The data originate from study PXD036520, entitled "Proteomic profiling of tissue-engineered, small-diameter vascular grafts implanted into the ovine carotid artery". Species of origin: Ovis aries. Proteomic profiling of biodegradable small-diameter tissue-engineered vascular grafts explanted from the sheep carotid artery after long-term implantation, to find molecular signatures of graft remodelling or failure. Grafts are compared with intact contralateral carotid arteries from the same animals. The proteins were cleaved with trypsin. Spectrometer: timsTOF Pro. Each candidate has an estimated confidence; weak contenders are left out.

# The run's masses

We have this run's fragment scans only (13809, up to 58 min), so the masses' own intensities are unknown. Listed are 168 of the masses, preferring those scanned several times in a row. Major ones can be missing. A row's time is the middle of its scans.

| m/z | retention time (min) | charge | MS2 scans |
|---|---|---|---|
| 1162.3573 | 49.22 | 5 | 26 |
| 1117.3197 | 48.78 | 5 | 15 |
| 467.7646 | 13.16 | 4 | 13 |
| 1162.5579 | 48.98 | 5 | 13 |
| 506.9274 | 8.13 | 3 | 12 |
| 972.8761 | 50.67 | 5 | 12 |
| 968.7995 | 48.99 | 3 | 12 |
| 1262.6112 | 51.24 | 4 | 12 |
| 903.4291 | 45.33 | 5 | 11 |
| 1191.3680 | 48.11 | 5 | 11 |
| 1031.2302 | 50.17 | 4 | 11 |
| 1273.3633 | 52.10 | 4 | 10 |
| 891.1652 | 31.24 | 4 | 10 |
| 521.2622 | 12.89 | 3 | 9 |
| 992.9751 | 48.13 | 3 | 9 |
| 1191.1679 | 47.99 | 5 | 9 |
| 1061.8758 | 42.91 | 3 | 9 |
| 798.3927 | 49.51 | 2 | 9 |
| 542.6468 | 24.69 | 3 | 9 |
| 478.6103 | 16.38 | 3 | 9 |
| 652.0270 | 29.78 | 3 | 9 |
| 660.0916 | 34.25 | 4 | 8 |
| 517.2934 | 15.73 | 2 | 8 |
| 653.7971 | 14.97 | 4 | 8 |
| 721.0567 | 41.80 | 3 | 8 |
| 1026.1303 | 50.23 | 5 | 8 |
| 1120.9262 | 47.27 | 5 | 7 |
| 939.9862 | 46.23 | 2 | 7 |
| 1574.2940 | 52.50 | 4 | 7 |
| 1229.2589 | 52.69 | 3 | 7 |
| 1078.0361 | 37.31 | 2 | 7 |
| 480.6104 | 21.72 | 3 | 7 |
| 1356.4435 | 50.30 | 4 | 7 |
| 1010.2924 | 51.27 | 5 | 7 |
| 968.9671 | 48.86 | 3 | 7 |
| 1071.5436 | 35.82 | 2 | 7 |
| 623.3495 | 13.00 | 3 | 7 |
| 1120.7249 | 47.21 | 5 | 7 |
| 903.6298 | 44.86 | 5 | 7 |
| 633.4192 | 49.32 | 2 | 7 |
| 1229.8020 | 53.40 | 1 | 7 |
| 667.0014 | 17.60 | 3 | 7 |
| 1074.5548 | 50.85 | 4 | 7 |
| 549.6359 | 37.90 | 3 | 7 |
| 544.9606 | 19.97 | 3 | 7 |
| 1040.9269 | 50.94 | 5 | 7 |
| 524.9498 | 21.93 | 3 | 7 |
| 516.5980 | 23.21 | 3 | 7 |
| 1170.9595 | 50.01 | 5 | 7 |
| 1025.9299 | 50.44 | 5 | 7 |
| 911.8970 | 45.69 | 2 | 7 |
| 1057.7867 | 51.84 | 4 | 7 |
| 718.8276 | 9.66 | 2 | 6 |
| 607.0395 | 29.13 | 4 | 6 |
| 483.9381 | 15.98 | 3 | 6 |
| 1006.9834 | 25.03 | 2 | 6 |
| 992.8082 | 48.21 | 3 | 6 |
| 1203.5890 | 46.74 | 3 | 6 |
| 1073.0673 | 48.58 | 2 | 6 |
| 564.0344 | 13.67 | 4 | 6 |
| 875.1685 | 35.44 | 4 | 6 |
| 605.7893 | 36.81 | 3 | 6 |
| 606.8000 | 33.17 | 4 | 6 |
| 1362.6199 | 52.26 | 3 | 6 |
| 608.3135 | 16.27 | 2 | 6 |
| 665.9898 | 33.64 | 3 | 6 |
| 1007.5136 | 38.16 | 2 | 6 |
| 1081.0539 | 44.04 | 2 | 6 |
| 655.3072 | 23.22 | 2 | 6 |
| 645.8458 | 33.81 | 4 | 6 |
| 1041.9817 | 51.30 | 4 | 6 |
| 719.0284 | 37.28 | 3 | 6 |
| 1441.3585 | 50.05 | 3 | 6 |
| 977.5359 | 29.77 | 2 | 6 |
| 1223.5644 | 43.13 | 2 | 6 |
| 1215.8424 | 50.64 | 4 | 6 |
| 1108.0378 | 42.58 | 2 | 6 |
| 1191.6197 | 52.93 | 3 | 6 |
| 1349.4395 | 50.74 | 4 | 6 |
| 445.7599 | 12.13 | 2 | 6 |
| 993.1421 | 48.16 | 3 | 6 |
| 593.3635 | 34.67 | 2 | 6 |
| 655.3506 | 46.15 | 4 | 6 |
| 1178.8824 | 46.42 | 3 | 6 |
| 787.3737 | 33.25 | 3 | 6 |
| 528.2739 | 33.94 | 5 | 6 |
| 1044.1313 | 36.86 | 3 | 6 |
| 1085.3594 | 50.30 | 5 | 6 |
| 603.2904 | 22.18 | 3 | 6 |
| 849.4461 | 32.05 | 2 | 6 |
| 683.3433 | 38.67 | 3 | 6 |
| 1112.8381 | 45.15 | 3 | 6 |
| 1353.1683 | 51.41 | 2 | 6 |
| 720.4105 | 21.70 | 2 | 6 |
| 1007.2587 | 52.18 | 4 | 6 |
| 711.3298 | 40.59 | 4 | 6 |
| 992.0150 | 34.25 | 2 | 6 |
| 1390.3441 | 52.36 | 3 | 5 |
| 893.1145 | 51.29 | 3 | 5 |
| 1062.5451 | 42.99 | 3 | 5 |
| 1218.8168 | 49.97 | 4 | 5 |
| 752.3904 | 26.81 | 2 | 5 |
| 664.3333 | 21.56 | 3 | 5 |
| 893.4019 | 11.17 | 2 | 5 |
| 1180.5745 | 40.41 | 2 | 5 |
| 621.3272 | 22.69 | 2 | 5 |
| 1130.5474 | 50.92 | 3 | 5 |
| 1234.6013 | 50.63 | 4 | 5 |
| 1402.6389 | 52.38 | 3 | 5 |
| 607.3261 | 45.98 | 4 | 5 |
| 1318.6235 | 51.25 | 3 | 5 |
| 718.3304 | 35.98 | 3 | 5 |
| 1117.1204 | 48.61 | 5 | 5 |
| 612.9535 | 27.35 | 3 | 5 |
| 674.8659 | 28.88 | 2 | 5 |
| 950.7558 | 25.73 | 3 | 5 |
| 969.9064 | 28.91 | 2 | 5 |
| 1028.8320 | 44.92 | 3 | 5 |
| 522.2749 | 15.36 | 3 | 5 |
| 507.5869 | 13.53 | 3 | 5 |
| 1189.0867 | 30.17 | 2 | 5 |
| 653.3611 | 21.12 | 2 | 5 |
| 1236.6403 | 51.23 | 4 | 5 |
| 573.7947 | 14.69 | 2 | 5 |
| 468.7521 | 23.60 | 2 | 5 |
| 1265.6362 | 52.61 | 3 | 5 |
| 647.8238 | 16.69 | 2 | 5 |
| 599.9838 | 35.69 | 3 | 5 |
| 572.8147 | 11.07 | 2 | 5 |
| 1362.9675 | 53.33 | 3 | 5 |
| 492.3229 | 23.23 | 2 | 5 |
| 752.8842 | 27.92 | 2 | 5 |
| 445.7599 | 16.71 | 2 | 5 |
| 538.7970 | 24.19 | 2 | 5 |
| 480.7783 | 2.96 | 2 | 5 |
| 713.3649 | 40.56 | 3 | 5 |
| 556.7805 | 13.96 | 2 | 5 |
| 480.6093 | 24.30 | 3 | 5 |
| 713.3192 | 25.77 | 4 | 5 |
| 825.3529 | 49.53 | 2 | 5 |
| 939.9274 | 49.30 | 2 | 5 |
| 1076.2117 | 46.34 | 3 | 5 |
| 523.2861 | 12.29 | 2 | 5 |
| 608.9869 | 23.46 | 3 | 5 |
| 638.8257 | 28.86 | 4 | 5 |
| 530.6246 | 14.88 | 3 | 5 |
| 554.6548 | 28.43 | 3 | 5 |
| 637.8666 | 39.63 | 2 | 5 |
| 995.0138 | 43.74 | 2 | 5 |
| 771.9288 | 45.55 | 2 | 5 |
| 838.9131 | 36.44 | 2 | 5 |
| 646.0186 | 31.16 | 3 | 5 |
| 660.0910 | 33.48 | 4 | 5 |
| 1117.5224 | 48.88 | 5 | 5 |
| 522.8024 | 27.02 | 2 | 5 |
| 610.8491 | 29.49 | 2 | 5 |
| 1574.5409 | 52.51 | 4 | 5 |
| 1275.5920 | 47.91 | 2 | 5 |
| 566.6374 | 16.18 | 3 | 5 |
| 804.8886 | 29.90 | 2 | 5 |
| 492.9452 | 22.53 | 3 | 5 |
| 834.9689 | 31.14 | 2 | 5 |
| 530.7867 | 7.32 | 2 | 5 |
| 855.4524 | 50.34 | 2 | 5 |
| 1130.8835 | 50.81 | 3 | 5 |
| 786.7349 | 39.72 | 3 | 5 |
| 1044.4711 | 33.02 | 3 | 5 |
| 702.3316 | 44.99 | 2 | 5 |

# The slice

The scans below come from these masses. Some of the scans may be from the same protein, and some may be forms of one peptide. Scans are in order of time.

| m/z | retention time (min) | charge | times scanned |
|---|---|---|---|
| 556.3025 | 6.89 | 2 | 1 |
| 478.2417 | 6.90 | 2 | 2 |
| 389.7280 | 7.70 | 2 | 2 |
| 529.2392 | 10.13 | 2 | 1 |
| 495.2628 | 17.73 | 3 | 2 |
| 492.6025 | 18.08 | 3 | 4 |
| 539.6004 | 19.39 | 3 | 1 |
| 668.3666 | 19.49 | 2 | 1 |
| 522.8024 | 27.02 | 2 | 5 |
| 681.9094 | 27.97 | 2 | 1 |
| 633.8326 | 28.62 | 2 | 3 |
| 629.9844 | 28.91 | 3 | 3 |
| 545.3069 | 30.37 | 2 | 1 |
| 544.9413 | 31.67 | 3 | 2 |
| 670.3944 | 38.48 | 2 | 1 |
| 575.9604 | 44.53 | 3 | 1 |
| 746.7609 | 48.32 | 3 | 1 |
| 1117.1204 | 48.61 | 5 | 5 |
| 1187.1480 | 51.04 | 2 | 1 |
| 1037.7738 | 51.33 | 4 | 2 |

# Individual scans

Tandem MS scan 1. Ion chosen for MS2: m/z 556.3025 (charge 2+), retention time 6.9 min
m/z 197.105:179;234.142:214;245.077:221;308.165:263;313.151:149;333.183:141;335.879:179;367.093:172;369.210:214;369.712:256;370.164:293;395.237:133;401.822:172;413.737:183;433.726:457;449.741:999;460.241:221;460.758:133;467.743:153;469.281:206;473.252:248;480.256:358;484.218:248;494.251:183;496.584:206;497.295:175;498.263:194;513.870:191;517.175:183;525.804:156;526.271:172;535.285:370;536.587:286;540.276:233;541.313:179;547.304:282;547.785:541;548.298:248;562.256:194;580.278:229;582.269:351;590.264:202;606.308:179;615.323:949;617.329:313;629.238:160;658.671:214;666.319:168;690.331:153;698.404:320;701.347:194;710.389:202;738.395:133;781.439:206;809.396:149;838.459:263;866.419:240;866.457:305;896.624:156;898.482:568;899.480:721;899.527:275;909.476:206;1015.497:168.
Peak identities: no assignments
Suggested sequence: no reliable match

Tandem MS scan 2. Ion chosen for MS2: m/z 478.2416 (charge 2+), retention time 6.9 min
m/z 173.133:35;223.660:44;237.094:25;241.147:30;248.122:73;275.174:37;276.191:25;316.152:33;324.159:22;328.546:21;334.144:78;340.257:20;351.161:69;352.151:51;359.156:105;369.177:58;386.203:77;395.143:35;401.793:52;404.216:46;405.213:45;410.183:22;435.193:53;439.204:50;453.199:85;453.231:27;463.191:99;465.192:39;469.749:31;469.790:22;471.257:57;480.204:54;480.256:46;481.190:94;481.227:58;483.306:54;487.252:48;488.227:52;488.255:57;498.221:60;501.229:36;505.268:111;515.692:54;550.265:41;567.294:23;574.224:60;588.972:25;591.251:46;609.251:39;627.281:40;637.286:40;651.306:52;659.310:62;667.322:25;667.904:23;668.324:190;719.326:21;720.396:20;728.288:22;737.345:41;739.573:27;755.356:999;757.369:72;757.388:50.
Peak identities: 173.133 a2, 275.174 y2, 334.144 internal SYT-H2O, 352.151 internal SYT, 359.156 internal TEQ, 369.177 y6-H2O++, 386.203 y3-H2O, 404.216 y3, 487.252 y4-H2O, 488.227 y4-NH3, 505.268 y4, 651.306 y5-NH3, 668.324 y5, 737.345 y6-H2O, 755.356 y6
Suggested sequence: TVSYTEQK
Estimated probability: 0.99

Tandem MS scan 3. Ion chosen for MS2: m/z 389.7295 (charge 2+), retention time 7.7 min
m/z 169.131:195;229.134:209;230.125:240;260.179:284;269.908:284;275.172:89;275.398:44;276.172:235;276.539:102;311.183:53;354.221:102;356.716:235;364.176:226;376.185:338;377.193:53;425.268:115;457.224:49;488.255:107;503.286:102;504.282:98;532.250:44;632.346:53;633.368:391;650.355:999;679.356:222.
Peak identities: 275.172 y3, 276.172 b2, 503.286 y5, 504.282 b4, 632.346 b6, 650.355 y6
Suggested sequence: KFLDAGK
Estimated probability: 0.95

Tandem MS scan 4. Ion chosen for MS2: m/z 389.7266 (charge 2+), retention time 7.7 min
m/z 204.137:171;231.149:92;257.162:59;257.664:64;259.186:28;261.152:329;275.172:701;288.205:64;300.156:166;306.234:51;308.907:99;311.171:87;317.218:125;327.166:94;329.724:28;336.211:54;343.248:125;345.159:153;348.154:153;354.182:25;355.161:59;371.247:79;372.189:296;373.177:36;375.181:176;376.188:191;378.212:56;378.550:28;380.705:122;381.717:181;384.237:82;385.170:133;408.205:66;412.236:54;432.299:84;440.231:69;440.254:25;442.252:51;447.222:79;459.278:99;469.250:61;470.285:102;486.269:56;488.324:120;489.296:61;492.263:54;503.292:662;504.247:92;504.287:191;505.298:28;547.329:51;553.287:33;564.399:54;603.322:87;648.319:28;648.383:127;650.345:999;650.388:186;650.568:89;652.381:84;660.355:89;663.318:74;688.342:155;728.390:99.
The same precursor as scan 3 and at about the same time. Recurring here: that scan's b4, y3, y5 and y6.
Peak identities: 204.137 y2, 257.162 y3-H2O, 275.172 y3, 300.156 internal LDA, 371.247 b3-H2O, 372.189 y4-H2O, 373.177 y4-NH3, 376.188 internal FLD, 486.269 b4-H2O, 503.292 y5, 504.287 b4, 650.345 y6
Suggested sequence: KFLDAGK
Estimated probability: 0.70
Other candidates: another sequence or form [0.30]

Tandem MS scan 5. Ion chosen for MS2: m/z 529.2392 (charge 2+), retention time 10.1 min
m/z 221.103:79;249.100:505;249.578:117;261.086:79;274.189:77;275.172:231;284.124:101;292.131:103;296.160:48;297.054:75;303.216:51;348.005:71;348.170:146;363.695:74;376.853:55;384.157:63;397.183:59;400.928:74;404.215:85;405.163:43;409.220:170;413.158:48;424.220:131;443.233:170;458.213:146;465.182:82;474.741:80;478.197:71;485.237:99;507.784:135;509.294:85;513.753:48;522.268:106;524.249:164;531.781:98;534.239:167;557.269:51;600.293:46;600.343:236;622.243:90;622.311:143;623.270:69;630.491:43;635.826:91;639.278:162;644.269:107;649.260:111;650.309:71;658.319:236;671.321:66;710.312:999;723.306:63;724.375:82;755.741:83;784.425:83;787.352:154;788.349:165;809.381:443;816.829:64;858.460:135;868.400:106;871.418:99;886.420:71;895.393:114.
Peak identities: 221.103 a2, 249.100 b2, 348.170 b3, 409.220 y3, 524.249 y4, 534.239 b5, 622.243 y5-NH3, 639.278 y5, 649.260 b6, 710.312 y6, 809.381 y7
Suggested sequence: [Gln->pyro-Glu]-QHVADDYAR
Estimated probability: 0.99

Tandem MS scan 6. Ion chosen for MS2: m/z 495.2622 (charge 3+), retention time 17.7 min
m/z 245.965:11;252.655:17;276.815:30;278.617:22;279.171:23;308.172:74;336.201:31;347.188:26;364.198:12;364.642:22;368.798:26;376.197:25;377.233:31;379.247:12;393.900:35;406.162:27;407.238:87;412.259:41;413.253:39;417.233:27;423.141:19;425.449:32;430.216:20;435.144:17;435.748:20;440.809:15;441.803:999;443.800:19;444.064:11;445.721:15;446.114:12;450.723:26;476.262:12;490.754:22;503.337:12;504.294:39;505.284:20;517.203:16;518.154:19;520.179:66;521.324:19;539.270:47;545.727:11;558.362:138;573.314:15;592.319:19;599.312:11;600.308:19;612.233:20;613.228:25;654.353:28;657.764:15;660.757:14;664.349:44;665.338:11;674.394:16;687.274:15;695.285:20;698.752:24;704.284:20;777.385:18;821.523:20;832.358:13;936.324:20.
Peak identities: 308.172 b3, 379.247 a4, 407.238 b4, 490.754 y8++, 504.294 b5, 539.270 y9++, 558.362 y5
Suggested sequence: AHVVPC[Carbamidomethyl]FDPSKVK
Estimated probability: 0.90

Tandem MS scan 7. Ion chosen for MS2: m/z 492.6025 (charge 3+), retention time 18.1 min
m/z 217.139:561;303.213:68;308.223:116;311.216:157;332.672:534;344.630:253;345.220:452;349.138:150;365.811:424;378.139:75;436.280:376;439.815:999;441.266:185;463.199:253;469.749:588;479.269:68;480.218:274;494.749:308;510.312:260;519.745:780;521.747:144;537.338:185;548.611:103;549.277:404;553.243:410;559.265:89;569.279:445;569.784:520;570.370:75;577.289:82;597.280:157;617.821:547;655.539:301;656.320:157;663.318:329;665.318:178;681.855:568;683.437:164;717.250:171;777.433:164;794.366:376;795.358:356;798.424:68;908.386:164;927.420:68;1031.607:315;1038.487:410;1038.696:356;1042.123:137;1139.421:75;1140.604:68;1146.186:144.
Peak identities: 463.199 y7++, 519.745 y8++, 549.277 y4, 569.279 y9++, 569.784 y9++ isotope, 663.318 y5, 681.855 y11++, 794.366 y6, 908.386 y7-NH3, 1038.487 y8
Suggested sequence: IKPVLMMNKMDR
Estimated probability: 0.99

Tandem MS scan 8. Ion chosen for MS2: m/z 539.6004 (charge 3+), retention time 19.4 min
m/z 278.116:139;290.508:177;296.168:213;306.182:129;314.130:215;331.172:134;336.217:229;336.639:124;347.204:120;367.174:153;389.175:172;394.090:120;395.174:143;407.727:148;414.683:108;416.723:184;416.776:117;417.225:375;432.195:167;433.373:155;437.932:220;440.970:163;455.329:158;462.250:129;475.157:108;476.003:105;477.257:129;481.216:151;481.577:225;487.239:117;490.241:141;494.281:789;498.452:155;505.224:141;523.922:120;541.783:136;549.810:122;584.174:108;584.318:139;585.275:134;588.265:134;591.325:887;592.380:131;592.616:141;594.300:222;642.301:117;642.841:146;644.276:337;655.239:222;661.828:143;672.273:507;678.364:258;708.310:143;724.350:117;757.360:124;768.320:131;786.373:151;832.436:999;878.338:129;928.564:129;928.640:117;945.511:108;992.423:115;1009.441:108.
Peak identities: 278.116 b2, 296.168 y5++, 331.172 y6-NH3++, 336.639 b5++, 347.204 y3, 416.723 y8++, 494.281 y4, 505.224 b9-NH3++, 541.783 y10++, 591.325 y5, 644.276 a5, 655.239 b5-NH3, 661.828 y12-NH3++, 672.273 b5, 678.364 y6, 768.320 b6-NH3, 832.436 y8, 945.511 y9, 1009.441 b9-NH3
Suggested sequence: YNEQHIPGSPFTAR
Estimated probability: 0.99

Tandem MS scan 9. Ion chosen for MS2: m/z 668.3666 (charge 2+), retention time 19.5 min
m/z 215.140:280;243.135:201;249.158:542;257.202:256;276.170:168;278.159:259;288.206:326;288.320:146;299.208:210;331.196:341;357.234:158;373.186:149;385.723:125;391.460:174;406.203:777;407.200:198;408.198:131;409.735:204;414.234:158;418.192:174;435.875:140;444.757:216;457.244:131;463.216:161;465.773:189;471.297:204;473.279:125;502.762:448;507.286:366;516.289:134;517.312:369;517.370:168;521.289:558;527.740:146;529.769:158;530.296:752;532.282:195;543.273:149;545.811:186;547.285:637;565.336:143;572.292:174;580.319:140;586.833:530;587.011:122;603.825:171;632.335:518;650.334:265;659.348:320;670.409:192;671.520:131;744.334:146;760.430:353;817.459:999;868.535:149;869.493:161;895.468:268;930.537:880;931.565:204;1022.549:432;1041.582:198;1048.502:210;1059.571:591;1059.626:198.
Peak identities: 215.140 internal TL, 243.135 internal LE, 249.158 a2, 299.208 internal IGK, 406.203 b3, 414.234 internal IGKD, 465.773 y8++, 517.312 y4, 521.289 y9-H2O++, 530.296 y9++, 586.833 y10++, 632.335 y5, 760.430 y6, 817.459 y7, 930.537 y8, 1041.582 y9-H2O, 1059.571 y9
Suggested sequence: YLEIGKDTLQR
Estimated probability: 0.99

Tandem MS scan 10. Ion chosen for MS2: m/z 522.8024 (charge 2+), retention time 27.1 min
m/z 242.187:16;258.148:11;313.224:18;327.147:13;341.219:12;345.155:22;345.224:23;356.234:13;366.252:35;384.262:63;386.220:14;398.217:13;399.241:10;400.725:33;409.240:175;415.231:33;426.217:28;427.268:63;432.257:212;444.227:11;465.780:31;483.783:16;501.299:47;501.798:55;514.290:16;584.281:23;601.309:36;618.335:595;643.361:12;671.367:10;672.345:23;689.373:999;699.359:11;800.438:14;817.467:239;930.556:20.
Peak identities: 242.187 internal IK, 356.234 b3, 400.725 y8-NH3++, 409.240 y8++, 465.780 y9++, 514.290 parent-NH3++, 671.367 y7-H2O, 672.345 y7-NH3, 689.373 y7, 800.438 y8-NH3, 817.467 y8, 930.556 y9
Suggested sequence: NIKGSKAGNR
Estimated probability: 0.55
Other candidates: another sequence or form [0.45]

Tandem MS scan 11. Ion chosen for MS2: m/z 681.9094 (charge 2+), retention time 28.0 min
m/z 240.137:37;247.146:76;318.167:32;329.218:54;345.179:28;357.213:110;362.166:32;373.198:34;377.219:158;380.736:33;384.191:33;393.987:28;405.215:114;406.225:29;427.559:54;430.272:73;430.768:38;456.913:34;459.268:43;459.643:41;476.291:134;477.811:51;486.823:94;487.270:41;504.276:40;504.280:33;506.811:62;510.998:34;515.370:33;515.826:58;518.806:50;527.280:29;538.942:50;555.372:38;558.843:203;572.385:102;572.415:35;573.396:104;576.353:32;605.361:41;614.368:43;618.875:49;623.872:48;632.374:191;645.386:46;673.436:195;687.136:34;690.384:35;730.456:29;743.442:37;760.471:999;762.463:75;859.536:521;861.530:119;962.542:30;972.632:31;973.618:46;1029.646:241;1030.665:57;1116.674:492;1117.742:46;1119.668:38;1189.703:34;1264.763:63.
Peak identities: 247.146 b2, 345.179 internal VSTG, 357.213 internal SGLV, 380.736 y7++, 405.215 internal FSGL, 430.272 y8++, 476.291 a5, 477.811 y9-H2O++, 486.823 y9++, 504.280 b5, 506.811 y10-NH3++, 515.370 y4, 555.372 y5-NH3, 558.843 y11++, 572.385 y5, 623.872 y12-NH3++, 632.374 y12++, 673.436 y6, 690.384 b7, 743.442 y7-NH3, 760.471 y7, 859.536 y8, 972.632 y9, 1029.646 y10, 1116.674 y11
Suggested sequence: VFSGLVSTGLKVR
Estimated probability: 0.99

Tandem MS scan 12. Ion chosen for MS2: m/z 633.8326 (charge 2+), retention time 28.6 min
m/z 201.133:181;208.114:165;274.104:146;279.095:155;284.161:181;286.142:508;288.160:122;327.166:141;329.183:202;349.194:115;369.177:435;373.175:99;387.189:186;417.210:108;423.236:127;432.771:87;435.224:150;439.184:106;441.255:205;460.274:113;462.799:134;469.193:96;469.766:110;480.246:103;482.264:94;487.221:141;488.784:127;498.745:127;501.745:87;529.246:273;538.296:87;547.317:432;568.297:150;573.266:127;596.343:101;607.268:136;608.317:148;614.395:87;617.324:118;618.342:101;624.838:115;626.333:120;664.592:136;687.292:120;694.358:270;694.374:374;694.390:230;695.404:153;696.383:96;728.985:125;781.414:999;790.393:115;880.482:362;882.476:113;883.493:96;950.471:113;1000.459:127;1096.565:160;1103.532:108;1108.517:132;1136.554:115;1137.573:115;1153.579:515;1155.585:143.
Peak identities: 274.104 internal GDT, 286.142 b3, 329.183 y3-H2O, 369.177 b4-H2O, 373.175 internal GDTV, 387.189 b4, 435.224 internal TVSF, 460.274 y4, 482.264 y9-H2O++, 547.317 y5, 568.297 y11-H2O++, 624.838 parent-H2O++, 694.374 y6, 781.414 y7, 880.482 y8, 1096.565 y10, 1136.554 y11-NH3, 1153.579 y11
Suggested sequence: IGDTVSFSIEAK
Estimated probability: 0.99

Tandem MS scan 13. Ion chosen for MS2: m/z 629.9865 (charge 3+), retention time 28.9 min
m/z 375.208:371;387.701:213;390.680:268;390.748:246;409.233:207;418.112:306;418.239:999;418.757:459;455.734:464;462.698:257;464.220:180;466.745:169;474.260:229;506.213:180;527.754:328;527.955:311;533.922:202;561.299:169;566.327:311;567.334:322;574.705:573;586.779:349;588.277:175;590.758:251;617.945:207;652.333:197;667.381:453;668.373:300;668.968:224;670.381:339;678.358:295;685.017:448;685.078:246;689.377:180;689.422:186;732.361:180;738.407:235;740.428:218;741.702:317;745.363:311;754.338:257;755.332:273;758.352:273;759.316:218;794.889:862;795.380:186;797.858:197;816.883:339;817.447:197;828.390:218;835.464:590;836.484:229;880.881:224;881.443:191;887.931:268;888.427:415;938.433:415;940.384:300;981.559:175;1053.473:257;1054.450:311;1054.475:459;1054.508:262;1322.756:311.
Peak identities: 409.233 y8-H2O++, 418.239 y8++, 466.745 y9-H2O++, 566.327 y5, 667.381 y6, 738.407 y7, 745.363 b13-H2O++, 794.889 y14++, 817.447 y8-H2O, 835.464 y8, 887.931 y15++, 888.427 y15++ isotope, 1053.473 b8
Suggested sequence: LWGDRYFDPATGKFSK
Estimated probability: 0.90

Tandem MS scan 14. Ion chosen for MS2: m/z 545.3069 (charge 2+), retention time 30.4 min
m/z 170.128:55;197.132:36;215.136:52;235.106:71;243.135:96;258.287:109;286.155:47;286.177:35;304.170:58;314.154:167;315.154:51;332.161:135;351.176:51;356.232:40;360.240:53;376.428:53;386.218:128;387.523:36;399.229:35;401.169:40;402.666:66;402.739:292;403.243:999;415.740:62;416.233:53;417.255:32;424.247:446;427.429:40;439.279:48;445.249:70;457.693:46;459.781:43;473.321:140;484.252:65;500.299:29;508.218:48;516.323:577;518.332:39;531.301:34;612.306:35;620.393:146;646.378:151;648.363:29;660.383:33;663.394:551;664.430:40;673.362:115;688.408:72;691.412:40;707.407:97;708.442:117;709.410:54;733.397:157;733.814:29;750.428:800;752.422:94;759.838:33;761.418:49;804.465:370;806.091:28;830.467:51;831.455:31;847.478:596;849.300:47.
Peak identities: 215.136 a2, 243.135 b2, 332.161 internal PSF, 386.218 y3-NH3, 403.243 y3, 424.247 y7++, 445.249 internal LPSF, 516.323 y4, 646.378 y5-NH3, 663.394 y5, 733.397 y6-NH3, 750.428 y6, 830.467 y7-NH3, 847.478 y7
Suggested sequence: ELPSFLGK[Carbamyl]R
Estimated probability: 0.90

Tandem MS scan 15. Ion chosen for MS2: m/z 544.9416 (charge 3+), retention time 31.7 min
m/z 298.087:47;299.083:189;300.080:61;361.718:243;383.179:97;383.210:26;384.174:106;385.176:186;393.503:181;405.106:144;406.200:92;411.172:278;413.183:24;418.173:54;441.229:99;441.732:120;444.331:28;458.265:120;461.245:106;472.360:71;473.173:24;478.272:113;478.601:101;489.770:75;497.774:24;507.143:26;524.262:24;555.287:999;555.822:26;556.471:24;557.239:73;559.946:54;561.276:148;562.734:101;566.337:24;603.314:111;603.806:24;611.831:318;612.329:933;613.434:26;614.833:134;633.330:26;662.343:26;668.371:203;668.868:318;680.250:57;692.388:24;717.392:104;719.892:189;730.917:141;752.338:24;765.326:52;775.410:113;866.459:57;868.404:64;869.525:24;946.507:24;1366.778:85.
Peak identities: 298.087 b3, 383.179 a4, 411.172 b4, 441.229 y7++, 497.774 y8++, 524.262 b5, 555.287 y9++, 603.314 y10-NH3++, 611.831 y10++, 668.371 y11++, 668.868 y11++ isotope
Suggested sequence: C[Pyro-carbamidomethyl]GPLIDLC[Carbamidomethyl]RGPHVR
Estimated probability: 0.40
Other candidates: another sequence or form [0.60]

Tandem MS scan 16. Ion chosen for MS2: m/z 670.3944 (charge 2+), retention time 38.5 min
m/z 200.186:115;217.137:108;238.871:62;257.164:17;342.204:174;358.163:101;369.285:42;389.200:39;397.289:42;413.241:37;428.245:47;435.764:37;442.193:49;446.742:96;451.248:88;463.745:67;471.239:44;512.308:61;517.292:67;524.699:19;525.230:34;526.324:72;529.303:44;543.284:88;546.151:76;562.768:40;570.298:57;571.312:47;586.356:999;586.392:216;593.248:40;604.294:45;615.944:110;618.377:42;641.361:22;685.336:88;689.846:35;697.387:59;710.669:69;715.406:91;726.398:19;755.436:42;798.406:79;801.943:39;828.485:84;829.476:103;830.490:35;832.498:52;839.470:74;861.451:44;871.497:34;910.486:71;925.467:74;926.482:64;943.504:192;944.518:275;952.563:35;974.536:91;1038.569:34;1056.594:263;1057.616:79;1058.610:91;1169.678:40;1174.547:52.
Peak identities: 342.204 internal ILD, 358.163 internal DIE, 413.241 internal AILD, 463.745 y8-NH3++, 512.308 b5, 586.356 y5, 697.387 y6-H2O, 828.485 y7, 926.482 y8-NH3, 943.504 y8, 1056.594 y9, 1169.678 y10
Suggested sequence: VAILDIEPQTLK
Estimated probability: 0.99

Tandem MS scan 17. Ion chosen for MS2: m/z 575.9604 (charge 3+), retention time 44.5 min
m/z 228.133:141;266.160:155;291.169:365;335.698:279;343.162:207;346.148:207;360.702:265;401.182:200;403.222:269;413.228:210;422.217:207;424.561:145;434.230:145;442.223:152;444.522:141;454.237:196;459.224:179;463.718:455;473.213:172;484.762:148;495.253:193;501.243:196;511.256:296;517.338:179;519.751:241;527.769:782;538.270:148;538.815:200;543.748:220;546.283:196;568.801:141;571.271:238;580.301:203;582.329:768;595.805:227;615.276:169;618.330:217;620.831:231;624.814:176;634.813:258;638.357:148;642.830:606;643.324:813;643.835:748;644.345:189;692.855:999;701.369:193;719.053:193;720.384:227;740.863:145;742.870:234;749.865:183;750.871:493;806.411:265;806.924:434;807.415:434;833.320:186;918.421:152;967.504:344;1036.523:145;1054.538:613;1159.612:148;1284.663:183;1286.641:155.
Peak identities: 228.133 b2, 291.169 y3, 343.162 b3, 442.223 b4, 454.237 y4, 473.213 internal STFH, 527.769 y9++, 568.801 y10-NH3++, 582.329 y5, 642.830 y11++, 701.369 y6-H2O, 740.863 y13-H2O++, 749.865 y13++, 806.411 y14++, 967.504 y8, 1036.523 y9-H2O, 1054.538 y9, 1284.663 y11
Suggested sequence: [Carbamyl]-ALDVMVSTFHKYSGK
Estimated probability: 0.80
Other candidates: another sequence or form [0.20]

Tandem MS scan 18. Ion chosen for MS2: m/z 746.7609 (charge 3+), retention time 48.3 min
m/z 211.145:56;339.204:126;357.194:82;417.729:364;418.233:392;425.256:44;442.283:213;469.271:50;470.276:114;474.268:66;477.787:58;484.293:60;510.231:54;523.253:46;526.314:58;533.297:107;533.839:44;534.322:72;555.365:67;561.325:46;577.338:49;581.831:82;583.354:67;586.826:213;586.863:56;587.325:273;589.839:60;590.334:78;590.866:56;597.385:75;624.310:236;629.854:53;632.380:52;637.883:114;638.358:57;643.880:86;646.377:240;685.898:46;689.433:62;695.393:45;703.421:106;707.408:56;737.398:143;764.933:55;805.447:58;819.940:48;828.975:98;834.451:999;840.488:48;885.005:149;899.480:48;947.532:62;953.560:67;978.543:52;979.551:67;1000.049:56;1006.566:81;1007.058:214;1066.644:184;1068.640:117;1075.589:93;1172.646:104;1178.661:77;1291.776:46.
Peak identities: 211.145 internal LP, 339.204 internal LPQ, 357.194 internal LGW, 417.729 y7++, 418.233 y7++ isotope, 442.283 a4, 470.276 b4, 474.268 y8++, 523.253 y4, 555.365 a5, 583.354 b5, 586.826 y10++, 587.325 y10++ isotope, 624.310 y5, 646.377 b11++, 707.408 y12++, 737.398 y6, 819.940 y14-NH3++, 834.451 y7, 885.005 y15++, 947.532 y8, 953.560 b8, 1006.566 y17++, 1066.644 b9, 1075.589 y9, 1172.646 y10, 1291.776 b11
Suggested sequence: LLGWIQNKLPQLPITNFSR
Estimated probability: 0.99

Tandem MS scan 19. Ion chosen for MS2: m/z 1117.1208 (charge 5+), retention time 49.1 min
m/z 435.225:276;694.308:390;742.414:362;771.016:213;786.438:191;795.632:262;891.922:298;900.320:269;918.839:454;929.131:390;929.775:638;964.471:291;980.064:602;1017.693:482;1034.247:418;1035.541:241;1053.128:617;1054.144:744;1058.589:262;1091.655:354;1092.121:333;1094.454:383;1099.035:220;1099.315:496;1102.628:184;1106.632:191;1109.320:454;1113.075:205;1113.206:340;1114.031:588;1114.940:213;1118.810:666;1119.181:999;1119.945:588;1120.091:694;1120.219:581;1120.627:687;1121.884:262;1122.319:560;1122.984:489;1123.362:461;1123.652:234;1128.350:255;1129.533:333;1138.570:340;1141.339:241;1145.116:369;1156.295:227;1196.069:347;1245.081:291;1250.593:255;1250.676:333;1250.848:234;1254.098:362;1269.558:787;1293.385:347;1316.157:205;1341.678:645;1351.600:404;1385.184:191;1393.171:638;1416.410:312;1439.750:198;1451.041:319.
Peak identities: no assignments
Suggested sequence: unknown

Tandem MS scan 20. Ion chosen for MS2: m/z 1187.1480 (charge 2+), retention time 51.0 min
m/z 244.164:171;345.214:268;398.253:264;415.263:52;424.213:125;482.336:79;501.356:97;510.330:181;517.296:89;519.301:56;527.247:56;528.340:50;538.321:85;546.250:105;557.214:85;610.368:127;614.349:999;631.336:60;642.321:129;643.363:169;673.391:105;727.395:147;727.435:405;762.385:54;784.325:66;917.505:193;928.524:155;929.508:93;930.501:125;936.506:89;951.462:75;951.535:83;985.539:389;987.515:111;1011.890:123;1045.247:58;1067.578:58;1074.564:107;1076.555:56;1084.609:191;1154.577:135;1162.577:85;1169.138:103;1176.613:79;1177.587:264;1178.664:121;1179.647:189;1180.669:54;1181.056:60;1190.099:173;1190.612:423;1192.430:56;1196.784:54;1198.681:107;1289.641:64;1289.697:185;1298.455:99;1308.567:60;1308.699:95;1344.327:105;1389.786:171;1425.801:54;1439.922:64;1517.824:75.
Peak identities: 244.164 y2, 345.214 y3, 415.263 b4, 510.330 b5-H2O, 517.296 y5, 528.340 b5, 614.349 y6, 643.363 b6, 727.435 y7, 928.524 y9, 985.539 y10, 1067.578 y11-NH3, 1084.609 y11, 1176.613 b10, 1180.669 y12-NH3, 1289.697 b11, 1308.699 y13-H2O
Suggested sequence: ILTSLDQYLELVGNSLPATTPK
Estimated probability: 0.99

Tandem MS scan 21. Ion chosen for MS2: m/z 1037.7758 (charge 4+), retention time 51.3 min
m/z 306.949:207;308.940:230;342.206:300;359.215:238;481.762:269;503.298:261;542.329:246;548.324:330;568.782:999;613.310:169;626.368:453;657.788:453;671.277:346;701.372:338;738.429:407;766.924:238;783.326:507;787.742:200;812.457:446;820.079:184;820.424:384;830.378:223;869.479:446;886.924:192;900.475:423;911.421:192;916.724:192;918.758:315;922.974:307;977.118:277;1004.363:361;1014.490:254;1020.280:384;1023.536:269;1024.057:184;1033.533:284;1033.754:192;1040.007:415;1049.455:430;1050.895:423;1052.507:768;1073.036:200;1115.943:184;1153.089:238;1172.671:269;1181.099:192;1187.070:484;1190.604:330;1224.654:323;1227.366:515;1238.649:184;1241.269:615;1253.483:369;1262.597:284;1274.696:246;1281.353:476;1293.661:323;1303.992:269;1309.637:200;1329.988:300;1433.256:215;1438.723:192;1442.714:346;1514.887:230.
Peak identities: 542.329 y5, 568.782 y10++, 886.924 b15++, 1023.536 y18++, 1033.533 parent-NH3++++, 1153.089 y20++, 1442.714 b25++
Suggested sequence: MLLADQDQSWKEEVVAMQSWLQGPLKASC[Carbamidomethyl]LYGQLPK
Estimated probability: 0.60
Other candidates: another sequence or form [0.40]

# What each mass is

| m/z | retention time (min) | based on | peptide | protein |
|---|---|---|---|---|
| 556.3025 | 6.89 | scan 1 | unassigned | - |
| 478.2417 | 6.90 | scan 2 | TVSYTEQK | PDIA3 |
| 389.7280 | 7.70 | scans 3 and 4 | KFLDAGK | PDIA3 |
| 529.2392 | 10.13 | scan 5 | [Gln->pyro-Glu]-QHVADDYAR | MAN2B1 |
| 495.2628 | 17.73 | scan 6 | AHVVPC[Carbamidomethyl]FDPSKVK | Calponin-homology (CH) domain-containing protein (A0A6P7DLX7) |
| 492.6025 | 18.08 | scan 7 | IKPVLMMNKMDR | EEF2 |
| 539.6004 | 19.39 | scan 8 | YNEQHIPGSPFTAR | Calponin-homology (CH) domain-containing protein (A0A6P7DLX7) |
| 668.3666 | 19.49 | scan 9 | YLEIGKDTLQR | a variant or close relative of ovar |
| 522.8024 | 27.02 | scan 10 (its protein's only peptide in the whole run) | NIKGSKAGNR (uncertain) | CNGA1, if the peptide is right (rests on one peptide) |
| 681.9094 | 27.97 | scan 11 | VFSGLVSTGLKVR | EEF2 |
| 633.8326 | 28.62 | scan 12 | IGDTVSFSIEAK | ITGB3 |
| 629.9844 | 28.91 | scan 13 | LWGDRYFDPATGKFSK | EEF2 |
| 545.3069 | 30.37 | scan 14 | ELPSFLGK[Carbamyl]R | Protein S100 (A0A6P3DZN7) |
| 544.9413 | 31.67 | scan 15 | C[Pyro-carbamidomethyl]GPLIDLC[Carbamidomethyl]RGPHVR (only a guess) | TARS1, if the peptide is right |
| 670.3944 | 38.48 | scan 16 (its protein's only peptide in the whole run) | VAILDIEPQTLK | MPP1 (rests on one peptide) |
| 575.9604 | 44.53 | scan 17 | [Carbamyl]-ALDVMVSTFHKYSGK (uncertain) | Protein S100 (A0A6P3DZN7), if the peptide is right |
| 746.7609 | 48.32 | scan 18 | LLGWIQNKLPQLPITNFSR | Calponin-homology (CH) domain-containing protein (A0A6P7DLX7) |
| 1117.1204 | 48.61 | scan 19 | unassigned | - |
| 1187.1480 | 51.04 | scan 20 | ILTSLDQYLELVGNSLPATTPK | NIBAN2 |
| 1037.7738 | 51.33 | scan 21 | MLLADQDQSWKEEVVAMQSWLQGPLKASC[Carbamidomethyl]LYGQLPK (uncertain) | Uncharacterized protein (A0AC11EII5), if the peptide is right |

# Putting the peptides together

- Scans 2 and 3: 2 peptides of Protein disulfide isomerase family A member 3 (PDIA3, A0AC11CY82). These scans cover residues 219-226 and 289-295 of its 512 residues. Scan 4 may belong here too.
- Scans 6, 8 and 18: 3 peptides of Calponin-homology (CH) domain-containing protein (JEQ12_020190, A0A6P7DLX7). These scans cover residues 172-190, 1152-1164 and 1930-1943 of its 2639 residues.
- Scans 7, 11 and 13: 3 peptides of Elongation factor 2 (EEF2, A0A6P3TM14). These scans cover residues 151-162, 260-275 and 416-428 of its 858 residues.